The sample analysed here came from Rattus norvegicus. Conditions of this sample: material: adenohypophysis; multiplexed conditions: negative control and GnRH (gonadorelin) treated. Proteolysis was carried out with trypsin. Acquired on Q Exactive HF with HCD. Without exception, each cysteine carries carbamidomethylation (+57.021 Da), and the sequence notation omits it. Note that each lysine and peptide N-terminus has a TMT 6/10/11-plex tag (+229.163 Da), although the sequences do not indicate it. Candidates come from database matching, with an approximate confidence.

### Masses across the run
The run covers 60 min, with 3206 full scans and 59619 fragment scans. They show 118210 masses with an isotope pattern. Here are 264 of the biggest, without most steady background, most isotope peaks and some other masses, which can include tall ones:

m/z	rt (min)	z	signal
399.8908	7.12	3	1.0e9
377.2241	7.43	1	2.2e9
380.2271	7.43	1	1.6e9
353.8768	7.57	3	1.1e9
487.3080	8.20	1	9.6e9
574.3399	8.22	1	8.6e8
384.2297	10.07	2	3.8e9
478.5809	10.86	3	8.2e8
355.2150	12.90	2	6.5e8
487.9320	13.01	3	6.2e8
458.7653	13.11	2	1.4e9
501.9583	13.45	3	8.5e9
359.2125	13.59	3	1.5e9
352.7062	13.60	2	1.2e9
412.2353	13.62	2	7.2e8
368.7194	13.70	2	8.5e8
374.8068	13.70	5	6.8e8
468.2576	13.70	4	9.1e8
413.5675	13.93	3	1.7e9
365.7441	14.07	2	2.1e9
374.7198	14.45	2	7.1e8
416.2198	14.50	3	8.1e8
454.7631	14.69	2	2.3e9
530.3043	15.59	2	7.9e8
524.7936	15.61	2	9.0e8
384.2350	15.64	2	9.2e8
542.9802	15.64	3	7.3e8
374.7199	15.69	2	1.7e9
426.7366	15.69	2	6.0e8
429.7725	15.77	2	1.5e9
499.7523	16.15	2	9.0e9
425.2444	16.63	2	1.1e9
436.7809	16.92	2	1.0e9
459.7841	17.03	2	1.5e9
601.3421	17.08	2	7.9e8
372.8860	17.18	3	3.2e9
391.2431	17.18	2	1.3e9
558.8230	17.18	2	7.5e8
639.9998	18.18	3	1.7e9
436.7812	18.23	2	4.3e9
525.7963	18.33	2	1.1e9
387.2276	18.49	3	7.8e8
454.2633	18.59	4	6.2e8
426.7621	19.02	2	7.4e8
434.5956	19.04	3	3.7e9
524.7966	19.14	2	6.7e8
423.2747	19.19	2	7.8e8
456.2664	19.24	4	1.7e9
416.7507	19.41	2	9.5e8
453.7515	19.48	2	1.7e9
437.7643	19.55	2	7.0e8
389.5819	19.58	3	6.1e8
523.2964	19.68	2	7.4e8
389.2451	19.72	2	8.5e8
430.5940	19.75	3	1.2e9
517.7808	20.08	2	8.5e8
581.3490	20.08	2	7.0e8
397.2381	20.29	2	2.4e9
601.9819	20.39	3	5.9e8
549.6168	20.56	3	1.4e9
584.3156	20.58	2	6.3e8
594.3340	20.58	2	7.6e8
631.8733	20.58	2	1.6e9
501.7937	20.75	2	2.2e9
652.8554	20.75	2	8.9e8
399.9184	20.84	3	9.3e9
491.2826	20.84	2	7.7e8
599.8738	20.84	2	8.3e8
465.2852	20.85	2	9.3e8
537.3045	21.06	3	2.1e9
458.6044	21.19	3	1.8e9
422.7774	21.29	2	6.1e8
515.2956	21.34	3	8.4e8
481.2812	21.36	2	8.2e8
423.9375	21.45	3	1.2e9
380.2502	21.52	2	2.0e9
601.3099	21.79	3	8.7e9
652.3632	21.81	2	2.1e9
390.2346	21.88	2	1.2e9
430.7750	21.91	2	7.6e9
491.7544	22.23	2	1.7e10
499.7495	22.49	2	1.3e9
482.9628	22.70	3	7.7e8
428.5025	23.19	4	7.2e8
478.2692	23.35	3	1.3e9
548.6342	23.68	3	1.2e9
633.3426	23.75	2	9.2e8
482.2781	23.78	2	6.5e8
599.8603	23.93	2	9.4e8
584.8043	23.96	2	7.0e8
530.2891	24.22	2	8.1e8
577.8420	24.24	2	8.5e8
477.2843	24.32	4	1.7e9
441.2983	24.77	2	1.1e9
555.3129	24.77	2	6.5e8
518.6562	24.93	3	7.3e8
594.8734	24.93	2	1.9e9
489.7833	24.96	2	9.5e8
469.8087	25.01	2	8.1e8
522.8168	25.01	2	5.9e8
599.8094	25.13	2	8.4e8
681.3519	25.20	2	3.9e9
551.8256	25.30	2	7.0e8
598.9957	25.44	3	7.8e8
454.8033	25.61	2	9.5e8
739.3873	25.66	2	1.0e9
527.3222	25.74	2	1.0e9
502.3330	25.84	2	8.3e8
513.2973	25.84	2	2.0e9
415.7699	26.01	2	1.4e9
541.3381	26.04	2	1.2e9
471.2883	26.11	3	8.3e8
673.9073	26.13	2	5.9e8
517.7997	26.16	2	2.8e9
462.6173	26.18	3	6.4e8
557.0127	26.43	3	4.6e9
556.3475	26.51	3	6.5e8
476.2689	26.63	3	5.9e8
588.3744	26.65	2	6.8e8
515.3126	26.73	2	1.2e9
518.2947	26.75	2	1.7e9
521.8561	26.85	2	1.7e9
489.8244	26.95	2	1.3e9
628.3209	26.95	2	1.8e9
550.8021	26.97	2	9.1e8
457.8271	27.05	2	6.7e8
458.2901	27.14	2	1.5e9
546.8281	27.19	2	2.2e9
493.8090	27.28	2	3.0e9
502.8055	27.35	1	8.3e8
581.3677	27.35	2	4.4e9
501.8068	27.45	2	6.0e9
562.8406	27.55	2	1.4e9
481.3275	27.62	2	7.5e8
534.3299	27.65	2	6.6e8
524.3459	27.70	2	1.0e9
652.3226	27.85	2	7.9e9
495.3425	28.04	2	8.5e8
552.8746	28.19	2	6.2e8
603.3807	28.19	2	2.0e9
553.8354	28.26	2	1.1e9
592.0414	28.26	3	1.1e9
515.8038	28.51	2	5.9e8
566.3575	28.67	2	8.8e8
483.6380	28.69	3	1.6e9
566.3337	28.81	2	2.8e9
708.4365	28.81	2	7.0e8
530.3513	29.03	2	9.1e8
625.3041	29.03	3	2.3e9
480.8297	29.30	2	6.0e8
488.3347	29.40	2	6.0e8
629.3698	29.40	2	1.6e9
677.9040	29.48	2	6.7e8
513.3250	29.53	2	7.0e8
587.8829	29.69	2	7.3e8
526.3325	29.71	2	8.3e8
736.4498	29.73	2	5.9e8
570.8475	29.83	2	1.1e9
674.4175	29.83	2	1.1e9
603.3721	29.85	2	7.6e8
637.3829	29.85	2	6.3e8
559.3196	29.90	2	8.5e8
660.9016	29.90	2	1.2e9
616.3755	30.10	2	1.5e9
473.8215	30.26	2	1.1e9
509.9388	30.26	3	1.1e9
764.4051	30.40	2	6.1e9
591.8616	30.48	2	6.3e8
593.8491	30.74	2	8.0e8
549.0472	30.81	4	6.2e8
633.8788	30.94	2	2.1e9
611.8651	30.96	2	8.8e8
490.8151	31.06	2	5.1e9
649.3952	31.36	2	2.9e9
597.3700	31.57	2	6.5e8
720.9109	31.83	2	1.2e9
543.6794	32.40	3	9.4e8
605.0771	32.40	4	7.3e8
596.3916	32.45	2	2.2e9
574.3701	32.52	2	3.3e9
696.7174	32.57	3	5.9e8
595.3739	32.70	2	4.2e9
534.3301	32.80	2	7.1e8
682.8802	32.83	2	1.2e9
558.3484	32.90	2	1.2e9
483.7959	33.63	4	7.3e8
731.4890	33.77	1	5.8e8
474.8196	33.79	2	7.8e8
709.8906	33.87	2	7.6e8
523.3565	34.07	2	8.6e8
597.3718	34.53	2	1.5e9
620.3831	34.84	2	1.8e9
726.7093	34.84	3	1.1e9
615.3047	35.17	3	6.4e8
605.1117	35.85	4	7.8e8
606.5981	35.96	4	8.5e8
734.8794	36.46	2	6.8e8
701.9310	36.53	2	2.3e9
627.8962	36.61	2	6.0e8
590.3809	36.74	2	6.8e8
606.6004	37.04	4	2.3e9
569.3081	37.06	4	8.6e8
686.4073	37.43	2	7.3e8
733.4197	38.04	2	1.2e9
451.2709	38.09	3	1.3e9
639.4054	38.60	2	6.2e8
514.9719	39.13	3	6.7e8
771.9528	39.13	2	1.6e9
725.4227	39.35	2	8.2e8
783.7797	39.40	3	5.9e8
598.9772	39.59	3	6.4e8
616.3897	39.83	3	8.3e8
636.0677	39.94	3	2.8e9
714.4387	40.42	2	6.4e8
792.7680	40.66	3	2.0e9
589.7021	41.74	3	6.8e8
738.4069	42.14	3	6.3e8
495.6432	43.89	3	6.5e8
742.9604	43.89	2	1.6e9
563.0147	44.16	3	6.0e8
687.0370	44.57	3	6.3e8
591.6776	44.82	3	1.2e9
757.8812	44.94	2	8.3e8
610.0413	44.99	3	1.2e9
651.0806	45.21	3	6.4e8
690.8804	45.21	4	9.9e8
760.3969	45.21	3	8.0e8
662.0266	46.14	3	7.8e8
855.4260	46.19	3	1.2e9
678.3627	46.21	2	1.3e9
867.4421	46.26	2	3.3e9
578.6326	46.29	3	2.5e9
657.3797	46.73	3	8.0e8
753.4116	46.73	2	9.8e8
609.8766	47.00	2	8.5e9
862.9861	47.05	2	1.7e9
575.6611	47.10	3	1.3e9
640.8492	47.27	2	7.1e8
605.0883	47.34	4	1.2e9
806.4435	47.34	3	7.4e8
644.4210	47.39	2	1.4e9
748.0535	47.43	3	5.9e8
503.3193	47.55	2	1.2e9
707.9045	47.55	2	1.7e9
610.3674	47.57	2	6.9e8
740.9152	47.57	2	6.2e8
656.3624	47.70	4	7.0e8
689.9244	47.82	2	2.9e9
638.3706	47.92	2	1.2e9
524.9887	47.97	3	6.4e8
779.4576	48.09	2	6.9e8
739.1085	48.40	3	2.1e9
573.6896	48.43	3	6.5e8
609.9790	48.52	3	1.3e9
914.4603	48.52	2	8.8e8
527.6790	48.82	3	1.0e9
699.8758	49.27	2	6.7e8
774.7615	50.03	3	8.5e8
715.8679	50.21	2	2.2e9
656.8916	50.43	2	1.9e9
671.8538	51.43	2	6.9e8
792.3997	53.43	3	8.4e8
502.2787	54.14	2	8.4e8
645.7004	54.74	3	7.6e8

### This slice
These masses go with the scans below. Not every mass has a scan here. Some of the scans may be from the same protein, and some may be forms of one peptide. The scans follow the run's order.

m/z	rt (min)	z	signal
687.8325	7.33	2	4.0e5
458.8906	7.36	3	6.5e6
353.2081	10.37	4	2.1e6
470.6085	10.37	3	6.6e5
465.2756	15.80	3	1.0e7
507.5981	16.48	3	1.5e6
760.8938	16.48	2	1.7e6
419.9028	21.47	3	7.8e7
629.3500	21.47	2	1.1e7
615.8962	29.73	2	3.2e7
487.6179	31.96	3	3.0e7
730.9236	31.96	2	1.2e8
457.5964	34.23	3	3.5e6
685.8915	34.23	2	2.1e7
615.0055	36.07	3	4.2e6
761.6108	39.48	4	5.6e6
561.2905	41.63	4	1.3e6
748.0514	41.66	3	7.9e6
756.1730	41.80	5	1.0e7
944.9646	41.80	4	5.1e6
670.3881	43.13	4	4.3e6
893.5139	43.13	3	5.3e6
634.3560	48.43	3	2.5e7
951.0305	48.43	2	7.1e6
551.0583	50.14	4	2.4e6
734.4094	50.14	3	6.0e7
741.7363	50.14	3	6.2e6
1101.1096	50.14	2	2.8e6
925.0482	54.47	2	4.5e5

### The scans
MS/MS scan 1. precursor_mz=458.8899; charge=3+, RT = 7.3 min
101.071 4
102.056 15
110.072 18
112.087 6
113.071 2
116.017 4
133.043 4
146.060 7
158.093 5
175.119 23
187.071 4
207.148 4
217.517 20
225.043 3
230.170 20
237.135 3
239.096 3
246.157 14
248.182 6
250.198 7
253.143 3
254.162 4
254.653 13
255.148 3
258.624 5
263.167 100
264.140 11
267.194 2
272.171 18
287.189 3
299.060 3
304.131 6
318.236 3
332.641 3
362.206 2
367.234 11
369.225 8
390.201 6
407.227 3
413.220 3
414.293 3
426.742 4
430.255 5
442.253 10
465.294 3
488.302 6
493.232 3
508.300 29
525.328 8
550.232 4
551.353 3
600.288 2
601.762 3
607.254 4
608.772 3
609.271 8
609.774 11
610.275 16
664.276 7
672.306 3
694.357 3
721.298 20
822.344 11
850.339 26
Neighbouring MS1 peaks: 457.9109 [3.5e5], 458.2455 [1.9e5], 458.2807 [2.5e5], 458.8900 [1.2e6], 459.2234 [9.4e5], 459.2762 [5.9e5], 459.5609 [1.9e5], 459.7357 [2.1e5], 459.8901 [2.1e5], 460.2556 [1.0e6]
Peptide: CCGGGEPRPR (0.99)
Peak identities: imm E = 102.056, imm R-NH3 = 112.087, imm C(cam) = 133.043, y1-NH3+ = 158.093, y1+ = 175.119, int(GE) = 187.071, intact tag = 230.170, y2-H2O+ = 254.162, y4-NH3++ = 254.653, y2-NH3+ = 255.148, y4++ = 263.167, y2+ = 272.171, a1+ = 362.206, b1+ = 390.201, y8++ = 413.220, y9++ = 493.232, y4-NH3+ = 508.300, y4+ = 525.328, b2+ = 550.232, b3+ = 607.254, b4+ = 664.276, b5+ = 721.298, a6+ = 822.344, b6+ = 850.339

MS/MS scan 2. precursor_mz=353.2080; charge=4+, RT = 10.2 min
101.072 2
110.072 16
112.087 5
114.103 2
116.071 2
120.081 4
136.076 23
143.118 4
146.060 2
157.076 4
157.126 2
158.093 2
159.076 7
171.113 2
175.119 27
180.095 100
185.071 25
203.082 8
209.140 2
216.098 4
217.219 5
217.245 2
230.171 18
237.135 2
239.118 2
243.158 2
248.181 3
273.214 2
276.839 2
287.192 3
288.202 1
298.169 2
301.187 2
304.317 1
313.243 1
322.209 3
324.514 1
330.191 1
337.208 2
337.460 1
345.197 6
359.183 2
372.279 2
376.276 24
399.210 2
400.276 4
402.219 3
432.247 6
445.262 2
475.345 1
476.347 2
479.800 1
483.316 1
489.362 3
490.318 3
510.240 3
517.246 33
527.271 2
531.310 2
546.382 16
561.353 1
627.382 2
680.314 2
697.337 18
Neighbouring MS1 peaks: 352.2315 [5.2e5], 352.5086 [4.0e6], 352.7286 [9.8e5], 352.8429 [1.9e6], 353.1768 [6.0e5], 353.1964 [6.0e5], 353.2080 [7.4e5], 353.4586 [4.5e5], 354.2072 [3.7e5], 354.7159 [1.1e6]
Peptide: GLM[+15.9949]HVHNK (0.90)
Peak identities: imm H = 110.072, intact tag = 230.171, b1+ = 287.192, prec-CH4SO++++ = 337.208, prec-CH4SO++++ 13C = 337.460, a2+ = 372.279, y1+ = 376.276, b2+ = 400.276, b3-CH4SO+ = 483.316, y2+ = 490.318, y3+ = 627.382

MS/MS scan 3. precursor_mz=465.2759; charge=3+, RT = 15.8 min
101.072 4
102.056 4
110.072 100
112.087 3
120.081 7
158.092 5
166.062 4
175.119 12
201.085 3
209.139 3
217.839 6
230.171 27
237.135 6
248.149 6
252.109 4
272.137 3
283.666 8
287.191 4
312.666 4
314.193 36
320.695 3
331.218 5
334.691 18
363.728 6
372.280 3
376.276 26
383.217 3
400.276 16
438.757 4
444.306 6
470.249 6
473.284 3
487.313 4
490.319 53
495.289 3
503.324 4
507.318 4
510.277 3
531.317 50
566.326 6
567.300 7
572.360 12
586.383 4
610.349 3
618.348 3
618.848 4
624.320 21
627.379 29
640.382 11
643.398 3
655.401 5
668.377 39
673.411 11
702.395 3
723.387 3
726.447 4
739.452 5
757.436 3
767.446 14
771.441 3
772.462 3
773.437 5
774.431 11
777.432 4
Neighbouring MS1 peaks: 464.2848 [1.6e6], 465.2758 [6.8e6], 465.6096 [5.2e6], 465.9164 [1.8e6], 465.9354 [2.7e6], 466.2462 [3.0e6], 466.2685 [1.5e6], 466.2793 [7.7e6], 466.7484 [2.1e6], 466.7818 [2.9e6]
Relative to scan 2, this peptide measures about 16.00 Da lighter. Shared peaks include that scan's b1+, b2+, y1+, y2+ and y3+.
Peptide: GLMHVHNK (0.99)
Peak identities: imm H = 110.072, int(HV-CO) = 209.139, intact tag = 230.171, int(HV) = 237.135, int(HN) = 252.109, b1+ = 287.191, y3++ = 314.193, b4++ = 334.691, y4++ = 363.728, a2+ = 372.280, y1+ = 376.276, b2+ = 400.276, y2+ = 490.319, a3+ = 503.324, b3+ = 531.317, y3-NH3+ = 610.349, y3+ = 627.379, a4+ = 640.382, b4+ = 668.377, y4+ = 726.447, a5+ = 739.452, b5+ = 767.446

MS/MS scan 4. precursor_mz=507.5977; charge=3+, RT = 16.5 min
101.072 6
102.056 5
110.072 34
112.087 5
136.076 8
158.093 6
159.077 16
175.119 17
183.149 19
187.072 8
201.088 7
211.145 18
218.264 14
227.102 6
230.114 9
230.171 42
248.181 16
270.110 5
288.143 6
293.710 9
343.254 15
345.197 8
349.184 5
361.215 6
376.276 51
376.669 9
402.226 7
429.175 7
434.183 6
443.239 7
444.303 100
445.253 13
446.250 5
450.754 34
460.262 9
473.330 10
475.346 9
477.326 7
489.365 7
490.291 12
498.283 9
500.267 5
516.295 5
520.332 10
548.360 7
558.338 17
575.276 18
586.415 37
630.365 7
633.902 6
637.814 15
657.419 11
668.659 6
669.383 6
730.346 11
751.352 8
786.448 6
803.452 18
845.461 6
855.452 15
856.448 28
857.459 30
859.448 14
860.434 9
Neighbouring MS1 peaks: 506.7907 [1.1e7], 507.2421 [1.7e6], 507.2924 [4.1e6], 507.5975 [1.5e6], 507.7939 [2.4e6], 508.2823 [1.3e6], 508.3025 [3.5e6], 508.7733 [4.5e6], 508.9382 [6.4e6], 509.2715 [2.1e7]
Peptide: TELGSQTPESSR (0.90)
Peak identities: imm Q = 101.072, imm E = 102.056, imm R-NH3 = 112.087, y1-NH3+ = 158.093, y1+ = 175.119, intact tag = 230.171, y5++ = 288.143, y3+ = 349.184, b2+ = 460.262, y5+ = 575.276, b4+ = 630.365, b6+ = 845.461

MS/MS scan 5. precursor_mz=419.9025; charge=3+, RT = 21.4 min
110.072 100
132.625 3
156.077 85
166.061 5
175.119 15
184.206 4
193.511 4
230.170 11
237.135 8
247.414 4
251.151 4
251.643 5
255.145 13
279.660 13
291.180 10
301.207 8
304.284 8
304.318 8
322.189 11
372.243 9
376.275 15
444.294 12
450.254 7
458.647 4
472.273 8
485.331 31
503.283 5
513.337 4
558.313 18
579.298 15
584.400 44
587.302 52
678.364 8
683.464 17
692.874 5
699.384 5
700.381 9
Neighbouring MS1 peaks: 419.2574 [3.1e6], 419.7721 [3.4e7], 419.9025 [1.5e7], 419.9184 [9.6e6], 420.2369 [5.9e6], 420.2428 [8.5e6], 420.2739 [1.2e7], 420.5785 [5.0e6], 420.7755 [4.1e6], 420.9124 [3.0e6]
Peptide: NQDIHVFR (0.95)
Peak identities: imm H = 110.072, y1+ = 175.119, intact tag = 230.170, y4++ = 279.660, y2+ = 322.189, b2+ = 472.273, y4+ = 558.313, b3+ = 587.302, b4+ = 700.381

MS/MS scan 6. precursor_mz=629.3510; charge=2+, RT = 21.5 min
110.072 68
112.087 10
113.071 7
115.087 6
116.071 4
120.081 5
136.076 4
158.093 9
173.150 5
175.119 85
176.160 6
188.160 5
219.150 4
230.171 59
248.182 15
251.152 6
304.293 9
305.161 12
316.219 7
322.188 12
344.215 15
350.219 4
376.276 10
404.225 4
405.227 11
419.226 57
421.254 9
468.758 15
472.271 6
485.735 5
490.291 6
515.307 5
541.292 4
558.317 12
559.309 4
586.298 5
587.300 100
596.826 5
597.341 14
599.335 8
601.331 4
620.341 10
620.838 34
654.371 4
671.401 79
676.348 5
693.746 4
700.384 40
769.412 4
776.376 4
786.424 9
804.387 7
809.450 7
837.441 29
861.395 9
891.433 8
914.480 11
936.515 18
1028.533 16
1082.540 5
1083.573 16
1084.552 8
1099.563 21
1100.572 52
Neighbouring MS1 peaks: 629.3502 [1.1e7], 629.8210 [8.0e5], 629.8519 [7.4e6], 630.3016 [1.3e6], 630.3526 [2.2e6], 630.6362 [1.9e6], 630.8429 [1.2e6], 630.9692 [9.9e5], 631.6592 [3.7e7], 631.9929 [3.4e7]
Same neutral mass as scan 5, in a different charge state and at about the same time. The peaks in common include scan 5's b2+, b3+, b4+, y1+, y2+ and y4+.
Peptide: NQDIHVFR (0.99)
Peak identities: imm H = 110.072, imm R-NH3 = 112.087, imm F = 120.081, y1-NH3+ = 158.093, y1+ = 175.119, intact tag = 230.171, int(IH) = 251.152, y2-NH3+ = 305.161, a1+ = 316.219, y2+ = 322.188, b1+ = 344.215, int(IHV) = 350.219, y3-NH3+ = 404.225, b5++ = 419.226, y3+ = 421.254, b6++ = 468.758, b2+ = 472.271, y4-NH3+ = 541.292, y4+ = 558.317, a3+ = 559.309, b3+ = 587.300, prec-H2O++ = 620.341, prec-NH3++ = 620.838, y5-NH3+ = 654.371, y5+ = 671.401, b4+ = 700.384, y6-NH3+ = 769.412, y6+ = 786.424, a5+ = 809.450, b5+ = 837.441, y7+ = 914.480, b6+ = 936.515, b7+ = 1083.573

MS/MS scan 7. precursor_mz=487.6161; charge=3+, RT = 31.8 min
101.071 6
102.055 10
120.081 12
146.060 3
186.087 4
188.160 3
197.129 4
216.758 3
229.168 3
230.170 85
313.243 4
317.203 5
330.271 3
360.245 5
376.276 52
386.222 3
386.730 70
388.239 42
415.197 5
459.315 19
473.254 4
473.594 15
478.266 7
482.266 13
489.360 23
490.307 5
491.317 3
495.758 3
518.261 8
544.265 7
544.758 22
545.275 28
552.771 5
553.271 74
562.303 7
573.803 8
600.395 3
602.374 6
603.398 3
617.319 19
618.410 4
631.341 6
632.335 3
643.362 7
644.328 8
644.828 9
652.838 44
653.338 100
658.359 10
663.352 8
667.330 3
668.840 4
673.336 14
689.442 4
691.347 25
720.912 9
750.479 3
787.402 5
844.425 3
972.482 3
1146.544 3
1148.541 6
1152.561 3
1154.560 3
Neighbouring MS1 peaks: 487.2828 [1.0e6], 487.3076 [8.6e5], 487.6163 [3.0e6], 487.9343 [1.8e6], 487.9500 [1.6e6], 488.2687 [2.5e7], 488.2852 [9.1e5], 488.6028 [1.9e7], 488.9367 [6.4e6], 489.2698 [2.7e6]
Peptide: DAEQVAELK (0.85)
Peak identities: imm Q = 101.071, imm E = 102.055, intact tag = 230.170, a1+ = 317.203, y1+ = 376.276, a2+ = 388.239, y2+ = 489.360, b3+ = 545.275, y3-H2O+ = 600.395, y3+ = 618.410, b4+ = 673.336, y4+ = 689.442, b7+ = 972.482

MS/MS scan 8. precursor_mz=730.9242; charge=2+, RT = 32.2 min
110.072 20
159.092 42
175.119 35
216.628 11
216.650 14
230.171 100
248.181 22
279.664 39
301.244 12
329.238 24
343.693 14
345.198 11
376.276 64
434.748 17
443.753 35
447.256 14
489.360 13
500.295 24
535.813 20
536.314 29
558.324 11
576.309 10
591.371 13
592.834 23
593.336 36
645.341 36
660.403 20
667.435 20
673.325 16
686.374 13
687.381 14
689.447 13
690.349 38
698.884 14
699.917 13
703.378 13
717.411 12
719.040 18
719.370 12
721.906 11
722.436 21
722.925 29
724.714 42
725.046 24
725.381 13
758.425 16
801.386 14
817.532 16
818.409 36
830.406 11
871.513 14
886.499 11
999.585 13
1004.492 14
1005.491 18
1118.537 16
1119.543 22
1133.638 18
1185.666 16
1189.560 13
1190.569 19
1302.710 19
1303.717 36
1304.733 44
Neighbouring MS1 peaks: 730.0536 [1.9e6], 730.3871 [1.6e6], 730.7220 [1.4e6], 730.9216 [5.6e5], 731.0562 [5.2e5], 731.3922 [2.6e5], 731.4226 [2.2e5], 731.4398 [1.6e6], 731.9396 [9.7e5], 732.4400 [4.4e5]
Same neutral mass as scan 7, at another charge and at about the same time. Recurring here: scan 7's y1+, y2+ and y4+.
Peptide: DAEQVAELK (0.90)
Peak identities: intact tag = 230.171, b1+ = 345.198, y1+ = 376.276, y2+ = 489.360, y4+ = 689.447
Probable co-eluting peptide: RGDQVTLANWQNNSSLR, 3+, precursor 730.05. Ions: y1+ = 175.119, b3+ = 558.324, y5+ = 576.309, y7+ = 818.409, b6+ = 886.499, b7+ = 999.585, y8+ = 1004.492, y9+ = 1118.537

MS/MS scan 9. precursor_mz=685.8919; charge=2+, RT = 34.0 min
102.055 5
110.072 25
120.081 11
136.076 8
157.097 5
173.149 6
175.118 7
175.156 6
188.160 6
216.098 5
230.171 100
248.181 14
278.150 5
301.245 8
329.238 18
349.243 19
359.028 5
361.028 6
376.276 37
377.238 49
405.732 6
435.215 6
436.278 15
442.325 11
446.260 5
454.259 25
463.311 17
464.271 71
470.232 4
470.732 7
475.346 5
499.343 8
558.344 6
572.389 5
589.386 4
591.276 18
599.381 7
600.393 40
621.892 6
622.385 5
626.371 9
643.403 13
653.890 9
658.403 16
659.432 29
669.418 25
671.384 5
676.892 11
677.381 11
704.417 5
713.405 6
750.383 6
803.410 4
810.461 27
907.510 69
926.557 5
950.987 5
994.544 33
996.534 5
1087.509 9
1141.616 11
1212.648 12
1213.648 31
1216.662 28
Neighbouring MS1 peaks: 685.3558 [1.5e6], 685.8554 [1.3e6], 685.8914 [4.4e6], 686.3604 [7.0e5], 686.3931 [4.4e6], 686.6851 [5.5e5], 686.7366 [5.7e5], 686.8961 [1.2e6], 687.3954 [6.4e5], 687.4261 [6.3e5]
Peptide: FSPPSYSK (0.99)
Peak identities: imm F = 120.081, imm Y = 136.076, intact tag = 230.171, a1+ = 349.243, y1+ = 376.276, b1+ = 377.238, y5++ = 405.732, a2+ = 436.278, b2-H2O+ = 446.260, y6++ = 454.259, y2+ = 463.311, b2+ = 464.271, y3+ = 626.371, prec-H2O++ = 676.892, prec-NH3++ = 677.381, y4+ = 713.405, y5+ = 810.461, y6+ = 907.510, y7+ = 994.544

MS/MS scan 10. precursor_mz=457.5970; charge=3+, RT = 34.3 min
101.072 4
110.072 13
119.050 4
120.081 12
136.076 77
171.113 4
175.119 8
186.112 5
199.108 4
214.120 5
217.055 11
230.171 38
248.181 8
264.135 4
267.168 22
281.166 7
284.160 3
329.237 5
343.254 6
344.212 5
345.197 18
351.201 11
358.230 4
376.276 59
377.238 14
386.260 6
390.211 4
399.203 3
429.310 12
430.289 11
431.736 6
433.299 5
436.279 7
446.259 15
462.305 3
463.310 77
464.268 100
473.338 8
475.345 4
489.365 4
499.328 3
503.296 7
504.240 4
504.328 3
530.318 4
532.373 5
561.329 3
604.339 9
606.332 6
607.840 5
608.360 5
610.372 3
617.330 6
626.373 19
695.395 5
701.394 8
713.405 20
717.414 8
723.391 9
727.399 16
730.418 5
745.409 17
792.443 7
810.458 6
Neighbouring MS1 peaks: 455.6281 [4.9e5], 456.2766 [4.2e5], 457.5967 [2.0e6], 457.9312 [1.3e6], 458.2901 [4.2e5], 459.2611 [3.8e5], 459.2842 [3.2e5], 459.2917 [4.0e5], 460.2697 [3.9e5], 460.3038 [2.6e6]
Same neutral mass as scan 9, at another charge and at about the same time. Recurring here: scan 9's b1+, b2+, y1+, y2+, y3+, y4+ and y5+.
Peptide: FSPPSYSK (0.99)
Peak identities: imm F = 120.081, imm Y = 136.076, intact tag = 230.171, y1+ = 376.276, b1+ = 377.238, a2+ = 436.279, b2-H2O+ = 446.259, y2+ = 463.310, b2+ = 464.268, b3+ = 561.329, y3-H2O+ = 608.360, y3+ = 626.373, y4-H2O+ = 695.395, y4+ = 713.405, a5+ = 717.414, b5-H2O+ = 727.399, b5+ = 745.409, y5-H2O+ = 792.443, y5+ = 810.458

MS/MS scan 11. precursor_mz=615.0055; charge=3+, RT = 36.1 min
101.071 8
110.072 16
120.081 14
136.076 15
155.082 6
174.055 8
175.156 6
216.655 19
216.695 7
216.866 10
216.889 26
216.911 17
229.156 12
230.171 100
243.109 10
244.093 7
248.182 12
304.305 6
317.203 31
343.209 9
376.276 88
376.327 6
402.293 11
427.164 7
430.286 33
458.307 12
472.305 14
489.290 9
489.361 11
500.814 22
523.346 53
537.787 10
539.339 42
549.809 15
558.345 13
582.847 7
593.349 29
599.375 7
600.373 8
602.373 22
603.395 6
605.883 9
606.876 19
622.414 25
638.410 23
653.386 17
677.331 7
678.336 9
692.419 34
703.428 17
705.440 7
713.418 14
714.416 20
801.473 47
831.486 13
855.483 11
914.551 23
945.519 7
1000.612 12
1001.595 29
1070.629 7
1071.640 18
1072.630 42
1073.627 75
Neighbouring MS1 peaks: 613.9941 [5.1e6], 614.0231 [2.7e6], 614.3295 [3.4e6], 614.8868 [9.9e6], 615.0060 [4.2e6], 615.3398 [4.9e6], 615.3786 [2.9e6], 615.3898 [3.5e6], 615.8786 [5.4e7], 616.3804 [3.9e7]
Peptide: TGTLTQNEM[+15.9949]VFK (0.99)
Peak identities: imm Q = 101.071, imm F = 120.081, intact tag = 230.171, y1+ = 376.276, b3+ = 489.290, y2+ = 523.346, b4+ = 602.373, y3+ = 622.414, b5+ = 703.428, b6+ = 831.486, b7+ = 945.519

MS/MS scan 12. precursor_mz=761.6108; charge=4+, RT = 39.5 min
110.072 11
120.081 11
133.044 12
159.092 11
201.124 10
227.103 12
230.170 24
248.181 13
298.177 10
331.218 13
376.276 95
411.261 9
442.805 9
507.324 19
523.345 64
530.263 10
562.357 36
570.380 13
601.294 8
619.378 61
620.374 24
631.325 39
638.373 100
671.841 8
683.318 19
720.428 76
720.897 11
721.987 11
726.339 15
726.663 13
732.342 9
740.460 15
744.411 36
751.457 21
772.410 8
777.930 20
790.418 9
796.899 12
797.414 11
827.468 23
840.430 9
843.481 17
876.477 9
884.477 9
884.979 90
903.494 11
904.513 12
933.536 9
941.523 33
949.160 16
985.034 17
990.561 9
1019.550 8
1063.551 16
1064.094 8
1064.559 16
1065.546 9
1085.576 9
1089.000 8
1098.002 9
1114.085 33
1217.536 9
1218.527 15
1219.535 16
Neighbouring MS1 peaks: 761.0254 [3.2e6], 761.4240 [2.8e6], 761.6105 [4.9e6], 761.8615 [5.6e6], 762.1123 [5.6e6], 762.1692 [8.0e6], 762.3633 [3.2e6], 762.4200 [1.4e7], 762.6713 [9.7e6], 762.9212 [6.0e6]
Peptide: NTADLVTTCHIHSSS[+79.9663]DDEIDFK (0.45); alternatively NTADLVTTCHIHSS[+79.9663]SDDEIDFK (0.40); alternatively NTADLVTTCHIHS[+79.9663]SSDDEIDFK (0.10)
Peak identities (first sequence): imm H = 110.072, imm F = 120.081, imm C(cam) = 133.044, intact tag = 230.170, y1+ = 376.276, y2+ = 523.345, b4+ = 631.325, y3+ = 638.373, b10++ = 671.841, b17+++ = 721.987, b5+ = 744.411, y4+ = 751.457, b12++ = 796.899, b13++ = 840.430, b6+ = 843.481, b18-H3PO4++ = 1098.002

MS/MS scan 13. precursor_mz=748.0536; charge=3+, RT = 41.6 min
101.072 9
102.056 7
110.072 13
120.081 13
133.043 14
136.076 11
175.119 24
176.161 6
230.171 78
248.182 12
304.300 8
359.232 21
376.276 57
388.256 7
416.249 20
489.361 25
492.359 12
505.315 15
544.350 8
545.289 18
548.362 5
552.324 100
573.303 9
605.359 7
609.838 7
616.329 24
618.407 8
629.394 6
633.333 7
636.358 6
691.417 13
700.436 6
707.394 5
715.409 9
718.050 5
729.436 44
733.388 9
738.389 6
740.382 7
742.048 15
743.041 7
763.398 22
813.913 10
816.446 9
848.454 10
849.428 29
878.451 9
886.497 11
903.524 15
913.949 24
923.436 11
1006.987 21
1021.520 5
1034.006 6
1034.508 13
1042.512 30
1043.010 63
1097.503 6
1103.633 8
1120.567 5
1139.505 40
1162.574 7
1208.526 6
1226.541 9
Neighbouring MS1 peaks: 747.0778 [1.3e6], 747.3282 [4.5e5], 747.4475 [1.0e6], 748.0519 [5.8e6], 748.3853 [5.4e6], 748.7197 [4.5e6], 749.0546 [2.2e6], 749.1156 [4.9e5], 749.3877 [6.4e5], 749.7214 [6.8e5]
Peptide: WEAFCTDSLGEANKR (0.99)
Peak identities: imm E = 102.056, imm F = 120.081, imm C(cam) = 133.043, y1+ = 175.119, intact tag = 230.171, y4++ = 359.232, a1+ = 388.256, b1+ = 416.249, b2+ = 545.289, y8++ = 552.324, y9++ = 609.838, b3+ = 616.329, y3-NH3+ = 629.394, y4-NH3+ = 700.436, y11++ = 740.382, prec-H2O+++ = 742.048, b4+ = 763.398, y12++ = 813.913, y13++ = 849.428, y6-NH3+ = 886.497, y6+ = 903.524, y14++ = 913.949, b5+ = 923.436, b14++ = 1034.508, y8+ = 1103.633, b7+ = 1139.505, b8-H2O+ = 1208.526, b8+ = 1226.541

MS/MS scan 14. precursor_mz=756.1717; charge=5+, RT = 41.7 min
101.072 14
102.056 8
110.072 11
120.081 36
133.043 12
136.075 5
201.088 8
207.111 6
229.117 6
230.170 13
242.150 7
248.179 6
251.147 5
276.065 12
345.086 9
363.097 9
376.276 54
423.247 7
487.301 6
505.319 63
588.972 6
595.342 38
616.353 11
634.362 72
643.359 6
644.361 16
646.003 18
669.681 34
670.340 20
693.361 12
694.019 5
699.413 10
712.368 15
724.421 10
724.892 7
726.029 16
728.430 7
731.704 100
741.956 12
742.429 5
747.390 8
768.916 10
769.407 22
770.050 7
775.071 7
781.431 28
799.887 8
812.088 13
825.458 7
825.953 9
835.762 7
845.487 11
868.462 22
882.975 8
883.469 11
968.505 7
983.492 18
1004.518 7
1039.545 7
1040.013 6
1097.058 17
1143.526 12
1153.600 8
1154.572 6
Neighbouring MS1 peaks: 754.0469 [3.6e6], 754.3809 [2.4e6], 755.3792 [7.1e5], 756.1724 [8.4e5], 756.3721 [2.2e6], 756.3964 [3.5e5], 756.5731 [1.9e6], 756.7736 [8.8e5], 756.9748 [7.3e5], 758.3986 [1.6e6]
Peptide: HIDIHPENTHILDGNAADLQAECDSFEEK (0.99)
Peak identities: imm Q = 101.072, imm E = 102.056, imm H = 110.072, imm F = 120.081, imm C(cam) = 133.043, int(AE) = 201.088, intact tag = 230.170, int(LQ) = 242.150, int(CD) = 276.065, int(CDS-H2O) = 345.086, int(CDS) = 363.097, y1+ = 376.276, b5++ = 423.247, y2-H2O+ = 487.301, y2+ = 505.319, b13+++ = 588.972, b3+ = 595.342, y3-H2O+ = 616.353, y3+ = 634.362, b15+++ = 646.003, b16+++ = 669.681, b17+++ = 693.361, b10++ = 712.368, b18+++ = 731.704, b11++ = 768.916, b19+++ = 769.407, y4+ = 781.431, b20+++ = 812.088, b12++ = 825.458, b12++ 13C = 825.953, b21+++ = 835.762, b5+ = 845.487, y5+ = 868.462, b13++ = 882.975, b15++ = 968.505, y6+ = 983.492, b17++ = 1039.545, b18++ = 1097.058, y7+ = 1143.526, b19++ = 1153.600

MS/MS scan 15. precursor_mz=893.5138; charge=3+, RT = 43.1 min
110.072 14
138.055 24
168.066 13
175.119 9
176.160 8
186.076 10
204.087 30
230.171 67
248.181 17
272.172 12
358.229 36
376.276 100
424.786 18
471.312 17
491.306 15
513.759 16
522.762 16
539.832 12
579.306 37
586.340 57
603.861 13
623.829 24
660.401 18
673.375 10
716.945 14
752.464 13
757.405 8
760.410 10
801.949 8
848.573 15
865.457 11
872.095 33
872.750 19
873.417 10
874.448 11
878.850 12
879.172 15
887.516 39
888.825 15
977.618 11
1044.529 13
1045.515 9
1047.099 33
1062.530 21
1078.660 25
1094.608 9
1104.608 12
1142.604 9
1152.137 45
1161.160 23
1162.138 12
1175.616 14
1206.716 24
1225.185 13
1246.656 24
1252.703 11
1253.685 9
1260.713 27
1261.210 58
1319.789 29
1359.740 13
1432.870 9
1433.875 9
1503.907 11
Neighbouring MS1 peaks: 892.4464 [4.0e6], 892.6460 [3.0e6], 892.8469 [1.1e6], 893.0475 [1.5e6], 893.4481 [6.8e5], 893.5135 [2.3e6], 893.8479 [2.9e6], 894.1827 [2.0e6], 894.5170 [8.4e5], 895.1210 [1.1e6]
Peptide: QLDSSNSTIAILQTEKDK (0.99)
Peak identities: intact tag = 230.171, b1+ = 358.229, y1+ = 376.276, y3++ = 424.786, b2+ = 471.312, y2+ = 491.306, y5++ = 539.832, b3+ = 586.340, y6++ = 603.861, y7++ = 660.401, b4+ = 673.375, y8++ = 716.945, y9++ = 752.464, b5+ = 760.410, y3+ = 848.573, b6+ = 874.448, prec-H2O+++ = 887.516, y4+ = 977.618, b8-H2O+ = 1044.529, b8-NH3+ = 1045.515, y15++ = 1047.099, b8+ = 1062.530, y5+ = 1078.660, b16++ = 1094.608, y16++ = 1104.608, b17++ = 1152.137, y17++ = 1161.160, b9+ = 1175.616, y6+ = 1206.716, b10+ = 1246.656, y7+ = 1319.789, b11+ = 1359.740, y8+ = 1432.870, y8+ 13C = 1433.875, y9+ = 1503.907

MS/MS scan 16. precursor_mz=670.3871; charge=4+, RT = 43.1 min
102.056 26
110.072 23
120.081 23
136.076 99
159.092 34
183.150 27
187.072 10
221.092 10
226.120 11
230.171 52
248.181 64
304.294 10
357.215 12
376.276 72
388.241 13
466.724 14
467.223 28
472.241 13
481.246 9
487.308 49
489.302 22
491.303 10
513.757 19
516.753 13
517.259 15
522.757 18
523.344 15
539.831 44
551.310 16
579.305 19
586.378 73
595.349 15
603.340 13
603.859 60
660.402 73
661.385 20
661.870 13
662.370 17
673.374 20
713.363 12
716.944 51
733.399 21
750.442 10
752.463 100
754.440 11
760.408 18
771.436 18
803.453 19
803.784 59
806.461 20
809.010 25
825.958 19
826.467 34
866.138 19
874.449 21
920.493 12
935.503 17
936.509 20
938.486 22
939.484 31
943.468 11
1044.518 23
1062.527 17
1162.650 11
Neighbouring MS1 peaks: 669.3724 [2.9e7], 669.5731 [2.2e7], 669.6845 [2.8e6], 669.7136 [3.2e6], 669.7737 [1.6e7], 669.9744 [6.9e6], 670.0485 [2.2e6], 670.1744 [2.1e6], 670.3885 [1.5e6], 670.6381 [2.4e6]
Same neutral mass as scan 15, in a different charge state and at about the same time. Recurring here: scan 15's b8+, y1+, y2+, y5++, y6++, y7++, y8++ and y9++.
Peptide: QLDSSNSTIAILQTEKDK (0.99)
Peak identities: imm E = 102.056, intact tag = 230.171, y1+ = 376.276, int(LQTE) = 472.241, y4++ = 489.302, y2+ = 491.303, y5++ = 539.831, y6-NH3++ = 595.349, y6++ = 603.859, y7++ = 660.402, b4+ = 673.374, y8++ = 716.944, y9++ = 752.463, b5+ = 760.408, y10++ = 809.010, b6+ = 874.449, b7-H2O+ = 943.468, b8-H2O+ = 1044.518, b8+ = 1062.527

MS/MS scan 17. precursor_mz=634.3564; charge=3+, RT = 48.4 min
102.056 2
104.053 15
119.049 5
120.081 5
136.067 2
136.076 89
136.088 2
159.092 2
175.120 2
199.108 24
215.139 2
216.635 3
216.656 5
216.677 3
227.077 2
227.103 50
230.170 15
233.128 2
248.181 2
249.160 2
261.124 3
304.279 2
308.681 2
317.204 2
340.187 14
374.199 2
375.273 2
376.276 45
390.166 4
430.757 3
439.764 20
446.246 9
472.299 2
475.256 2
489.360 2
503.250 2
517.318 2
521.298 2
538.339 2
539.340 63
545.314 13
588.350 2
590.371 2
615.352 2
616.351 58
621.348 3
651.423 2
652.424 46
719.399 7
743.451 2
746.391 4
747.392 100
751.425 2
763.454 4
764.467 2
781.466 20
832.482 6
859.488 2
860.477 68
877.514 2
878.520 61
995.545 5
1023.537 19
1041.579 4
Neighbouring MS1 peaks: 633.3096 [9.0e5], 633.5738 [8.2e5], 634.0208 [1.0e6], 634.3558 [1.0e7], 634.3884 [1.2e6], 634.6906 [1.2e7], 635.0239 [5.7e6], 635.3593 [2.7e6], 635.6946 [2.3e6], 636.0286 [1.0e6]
Peptide: SEVAMLYPELYK (0.99)
Peak identities: imm E = 102.056, imm M = 104.053, imm Y = 136.076, int(PE-CO) = 199.108, int(PE) = 227.103, intact tag = 230.170, int(YP-CO) = 233.128, int(YP) = 261.124, b1+ = 317.204, int(PEL) = 340.187, y1+ = 376.276, int(YPE) = 390.166, y5-H2O++ = 430.757, y5++ = 439.764, b2+ = 446.246, int(LYPE) = 503.250, a3+ = 517.318, y6++ = 521.298, y2+ = 539.340, b3+ = 545.314, b4+ = 616.351, y3+ = 652.424, y10-H2O++ = 719.399, b5+ = 747.392, y4-H2O+ = 763.454, y4+ = 781.466, a6+ = 832.482, b6+ = 860.477, y5+ = 878.520, a7+ = 995.545, b7+ = 1023.537, y6+ = 1041.579

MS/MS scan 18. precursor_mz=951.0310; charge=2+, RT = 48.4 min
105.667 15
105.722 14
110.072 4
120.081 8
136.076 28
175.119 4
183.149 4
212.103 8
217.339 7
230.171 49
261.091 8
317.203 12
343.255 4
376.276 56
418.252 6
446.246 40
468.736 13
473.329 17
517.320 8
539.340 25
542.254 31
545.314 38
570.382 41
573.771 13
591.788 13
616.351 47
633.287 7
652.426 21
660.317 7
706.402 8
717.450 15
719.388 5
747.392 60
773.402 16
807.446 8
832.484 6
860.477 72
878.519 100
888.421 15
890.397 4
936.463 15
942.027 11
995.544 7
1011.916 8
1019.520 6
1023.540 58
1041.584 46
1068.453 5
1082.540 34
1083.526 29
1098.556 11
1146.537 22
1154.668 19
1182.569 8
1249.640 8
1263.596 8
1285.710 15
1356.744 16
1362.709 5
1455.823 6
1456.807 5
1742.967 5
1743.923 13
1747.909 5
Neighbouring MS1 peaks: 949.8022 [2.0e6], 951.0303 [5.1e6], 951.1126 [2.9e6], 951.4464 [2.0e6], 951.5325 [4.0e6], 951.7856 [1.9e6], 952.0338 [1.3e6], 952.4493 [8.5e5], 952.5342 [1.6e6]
The same neutral mass as scan 17, in a different charge state and at about the same time. Shared peaks include scan 17's b5+, b6+, b7+, y1+, y2+, y3+, y5+ and y6+.
Peptide: SEVAMLYPELYK (0.99)
Peak identities: imm Y = 136.076, intact tag = 230.171, b1+ = 317.203, y1+ = 376.276, a2+ = 418.252, b2+ = 446.246, a3+ = 517.320, y2+ = 539.340, b3+ = 545.314, b4+ = 616.351, y3+ = 652.426, b5+ = 747.392, a6+ = 832.484, b6+ = 860.477, y5+ = 878.519, prec-H2O++ = 942.027, a7+ = 995.544, b7+ = 1023.540, y6+ = 1041.584, y7+ = 1154.668, b9+ = 1249.640, y8+ = 1285.710, y9+ = 1356.744, b10+ = 1362.709, y10+ = 1455.823

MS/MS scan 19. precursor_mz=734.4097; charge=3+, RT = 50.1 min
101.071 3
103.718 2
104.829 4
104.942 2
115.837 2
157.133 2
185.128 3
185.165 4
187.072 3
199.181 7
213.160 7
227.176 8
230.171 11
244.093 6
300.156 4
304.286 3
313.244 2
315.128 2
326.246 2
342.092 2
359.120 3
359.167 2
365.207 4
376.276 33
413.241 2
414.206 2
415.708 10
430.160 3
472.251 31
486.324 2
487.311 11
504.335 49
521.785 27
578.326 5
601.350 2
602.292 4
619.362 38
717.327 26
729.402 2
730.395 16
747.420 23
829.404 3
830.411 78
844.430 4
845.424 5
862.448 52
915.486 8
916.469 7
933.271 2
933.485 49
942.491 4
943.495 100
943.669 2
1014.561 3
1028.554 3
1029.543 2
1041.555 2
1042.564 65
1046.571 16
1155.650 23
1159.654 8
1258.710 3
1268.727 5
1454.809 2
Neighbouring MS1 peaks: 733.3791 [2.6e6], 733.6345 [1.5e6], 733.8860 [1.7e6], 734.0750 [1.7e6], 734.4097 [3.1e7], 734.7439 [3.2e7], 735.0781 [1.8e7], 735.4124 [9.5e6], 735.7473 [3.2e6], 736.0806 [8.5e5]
Peptide: EQDDLLVLLADQDQK (0.99)
Peak identities: imm Q = 101.071, int(LA-CO) = 157.133, int(LA) = 185.128, int(LV-CO) = 185.165, int(AD) = 187.072, int(LL-CO) = 199.181, int(LV) = 213.160, int(LL) = 227.176, intact tag = 230.171, int(QD) = 244.093, int(LAD) = 300.156, int(ADQ) = 315.128, int(LLV) = 326.246, int(QDD) = 359.120, y4-H2O++ = 365.207, y1+ = 376.276, int(LLAD) = 413.241, int(ADQD) = 430.160, y2-H2O+ = 486.324, y2-NH3+ = 487.311, y2+ = 504.335, y3-H2O+ = 601.350, y3+ = 619.362, b4+ = 717.327, y4-NH3+ = 730.395, y4+ = 747.420, b5+ = 830.411, y5-H2O+ = 844.430, y5-NH3+ = 845.424, y5+ = 862.448, y6+ = 933.485, b6+ = 943.495, y7-H2O+ = 1028.554, y7-NH3+ = 1029.543, b7+ = 1042.564, y7+ = 1046.571, b8+ = 1155.650, y8+ = 1159.654, b9+ = 1268.727, b11+ = 1454.809

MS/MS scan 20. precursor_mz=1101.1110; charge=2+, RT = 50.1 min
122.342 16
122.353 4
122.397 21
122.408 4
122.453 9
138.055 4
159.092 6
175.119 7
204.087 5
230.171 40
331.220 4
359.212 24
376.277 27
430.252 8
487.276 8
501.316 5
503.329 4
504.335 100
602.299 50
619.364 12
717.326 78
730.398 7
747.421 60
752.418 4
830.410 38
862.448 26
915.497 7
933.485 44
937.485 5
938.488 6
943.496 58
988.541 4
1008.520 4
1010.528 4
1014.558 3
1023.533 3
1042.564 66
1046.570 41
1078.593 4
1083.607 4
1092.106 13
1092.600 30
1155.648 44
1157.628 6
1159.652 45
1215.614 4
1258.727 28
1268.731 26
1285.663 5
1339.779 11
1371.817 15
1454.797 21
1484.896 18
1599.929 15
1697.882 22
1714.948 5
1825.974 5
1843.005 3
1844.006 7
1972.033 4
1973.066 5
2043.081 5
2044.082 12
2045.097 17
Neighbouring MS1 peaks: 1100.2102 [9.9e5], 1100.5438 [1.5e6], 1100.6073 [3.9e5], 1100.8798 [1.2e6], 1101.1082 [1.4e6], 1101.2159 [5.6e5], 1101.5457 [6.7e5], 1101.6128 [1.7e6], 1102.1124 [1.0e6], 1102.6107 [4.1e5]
Same neutral mass as scan 19, in a different charge state and at about the same time. The peaks in common include that scan's y1+, y2+, y3+, y4+, y5+, y6+, y7+ and y8+.
Peptide: EQDDLLVLLADQDQK (0.99)
Peak identities: intact tag = 230.171, a1+ = 331.220, b1+ = 359.212, y1+ = 376.277, b2+ = 487.276, y2+ = 504.335, b3+ = 602.299, y3+ = 619.364, b4+ = 717.326, y4-NH3+ = 730.398, y4+ = 747.421, b5+ = 830.410, y5+ = 862.448, a6+ = 915.497, y6+ = 933.485, b6+ = 943.496, b7+ = 1042.564, y7+ = 1046.570, prec-H2O++ = 1092.106, prec-NH3++ = 1092.600, b8+ = 1155.648, y8+ = 1159.652, y9+ = 1258.727, b9+ = 1268.731, b10+ = 1339.779, y10+ = 1371.817, b11+ = 1454.797, y11+ = 1484.896, y12+ = 1599.929, b13+ = 1697.882, y13+ = 1714.948, y14+ = 1843.005, y14+ 13C = 1844.006

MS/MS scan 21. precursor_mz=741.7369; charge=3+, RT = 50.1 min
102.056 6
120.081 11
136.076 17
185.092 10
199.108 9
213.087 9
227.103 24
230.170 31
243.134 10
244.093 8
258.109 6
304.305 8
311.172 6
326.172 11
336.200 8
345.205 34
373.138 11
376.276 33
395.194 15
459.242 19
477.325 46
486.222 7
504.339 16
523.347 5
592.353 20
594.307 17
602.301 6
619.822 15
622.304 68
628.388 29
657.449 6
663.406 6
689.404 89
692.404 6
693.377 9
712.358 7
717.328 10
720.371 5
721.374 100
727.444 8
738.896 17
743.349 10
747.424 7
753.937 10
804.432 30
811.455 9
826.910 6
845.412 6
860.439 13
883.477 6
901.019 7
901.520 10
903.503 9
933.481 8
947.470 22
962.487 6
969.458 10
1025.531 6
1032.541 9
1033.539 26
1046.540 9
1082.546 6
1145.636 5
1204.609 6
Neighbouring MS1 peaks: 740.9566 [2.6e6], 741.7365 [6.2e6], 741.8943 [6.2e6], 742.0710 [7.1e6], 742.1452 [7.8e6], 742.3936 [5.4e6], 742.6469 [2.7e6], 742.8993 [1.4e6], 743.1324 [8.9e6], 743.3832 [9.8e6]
Peptide: EQDDLLVLLADQDQK, carrying a sodium ion in place of a proton (+21.982 Da) at an undetermined site (0.30)
Peak identities: imm E = 102.056, intact tag = 230.170, y1+ = 376.276, y2+ = 504.339, b3+ = 602.301, b4+ = 717.328, y4+ = 747.424, y11++ = 753.937, y12++ = 811.455, b7-NH3+ = 1025.531

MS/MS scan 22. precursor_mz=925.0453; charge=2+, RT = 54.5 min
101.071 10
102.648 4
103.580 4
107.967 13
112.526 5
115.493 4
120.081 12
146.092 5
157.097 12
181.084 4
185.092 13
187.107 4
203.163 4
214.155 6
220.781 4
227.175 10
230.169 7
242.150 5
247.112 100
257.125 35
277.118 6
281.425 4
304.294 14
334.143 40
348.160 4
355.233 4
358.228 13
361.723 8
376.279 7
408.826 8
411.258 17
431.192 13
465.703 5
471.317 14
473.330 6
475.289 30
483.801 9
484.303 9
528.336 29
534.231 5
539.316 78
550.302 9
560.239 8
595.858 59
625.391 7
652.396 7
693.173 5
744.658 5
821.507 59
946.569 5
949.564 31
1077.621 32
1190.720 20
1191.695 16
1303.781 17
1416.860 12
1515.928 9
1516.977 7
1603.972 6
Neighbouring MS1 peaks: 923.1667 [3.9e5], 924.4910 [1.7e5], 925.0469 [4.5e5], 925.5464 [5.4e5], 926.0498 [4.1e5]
Peptide: QLGPPVQQIILVSPM (0.99)
Peak identities: imm Q = 101.071, int(SP-CO) = 157.097, int(SP) = 185.092, int(VS) = 187.107, int(QI-CO) = 214.155, int(II) = 227.175, intact tag = 230.169, int(QI) = 242.150, y2+ = 247.112, int(QQ) = 257.125, y3+ = 334.143, int(QII) = 355.233, b1+ = 358.228, b2+ = 471.317, b3+ = 528.336, int(PPVQQ) = 550.302, b4+ = 625.391, b6+ = 821.507, b7+ = 949.564, b8+ = 1077.621, b9+ = 1190.720, b10+ = 1303.781, b11+ = 1416.860, b12+ = 1515.928

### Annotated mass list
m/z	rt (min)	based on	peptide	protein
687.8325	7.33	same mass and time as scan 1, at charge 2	CCGGGEPRPR	Atp9a
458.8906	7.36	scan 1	CCGGGEPRPR	Atp9a
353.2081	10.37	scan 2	GLM[+15.9949]HVHNK	Gnpda2
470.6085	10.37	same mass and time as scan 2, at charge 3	GLM[+15.9949]HVHNK	Gnpda2
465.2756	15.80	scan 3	GLMHVHNK	Gnpda2
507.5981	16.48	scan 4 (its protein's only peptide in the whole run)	TELGSQTPESSR	Kansl2 (rests on one peptide)
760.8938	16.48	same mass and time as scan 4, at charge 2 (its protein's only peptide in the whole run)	TELGSQTPESSR	Kansl2 (rests on one peptide)
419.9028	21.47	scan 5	NQDIHVFR	Atp9a
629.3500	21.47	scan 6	NQDIHVFR	Atp9a
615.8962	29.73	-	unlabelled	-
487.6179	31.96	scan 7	DAEQVAELK	Uso1
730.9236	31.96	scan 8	DAEQVAELK	Uso1
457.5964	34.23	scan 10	FSPPSYSK	Atp9a
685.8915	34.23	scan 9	FSPPSYSK	Atp9a
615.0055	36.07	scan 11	TGTLTQNEM[+15.9949]VFK	Atp9a
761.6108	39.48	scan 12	NTADLVTTCHIHSSS[+79.9663]DDEIDFK (site uncertain)	Ppp6r3
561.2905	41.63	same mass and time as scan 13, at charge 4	WEAFCTDSLGEANKR	Ppp6r3
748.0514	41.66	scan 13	WEAFCTDSLGEANKR	Ppp6r3
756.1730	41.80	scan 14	HIDIHPENTHILDGNAADLQAECDSFEEK	a variant or close relative of Gnpda2
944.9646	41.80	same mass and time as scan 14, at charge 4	HIDIHPENTHILDGNAADLQAECDSFEEK	a variant or close relative of Gnpda2
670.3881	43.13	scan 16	QLDSSNSTIAILQTEKDK	Uso1
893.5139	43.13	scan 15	QLDSSNSTIAILQTEKDK	Uso1
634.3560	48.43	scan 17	SEVAMLYPELYK	Atp9a
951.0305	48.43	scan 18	SEVAMLYPELYK	Atp9a
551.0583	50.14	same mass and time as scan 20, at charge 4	EQDDLLVLLADQDQK	Uso1
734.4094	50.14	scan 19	EQDDLLVLLADQDQK	Uso1
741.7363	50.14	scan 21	EQDDLLVLLADQDQK and a sodium ion in place of a proton (+21.982 Da), position not fixed by the fragments (only a guess)	Uso1, if the peptide is right
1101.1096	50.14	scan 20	EQDDLLVLLADQDQK	Uso1
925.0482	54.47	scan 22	QLGPPVQQIILVSPM	Uso1

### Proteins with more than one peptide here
- Scans 1, 5, 6, 9, 10, 11, 17 and 18: 5 peptides of Phospholipid-transporting ATPase (Atp9a, A0A8I6GI47). These scans cover residues 88-97, 451-462, 755-762, 958-969 and 1095-1102 of its 1105 residues.
- Scans 2, 3 and 14: 2 peptides of Glucosamine-6-phosphate isomerase (Gnpda2, F7FL82) or of its close relatives.
- Scans 7, 8, 15, 16, 19, 20 and 22: 4 peptides of General vesicular transport factor p115 (Uso1, P41542). These scans cover residues 152-166, 783-791, 877-894 and 905-919 of its 959 residues. Scan 21 may belong here too.
- Scans 12 and 13: 2 peptides of Protein phosphatase 6, regulatory subunit 3 (Ppp6r3, A0ABK0LZ23). These scans cover residues 496-532 of its 879 residues.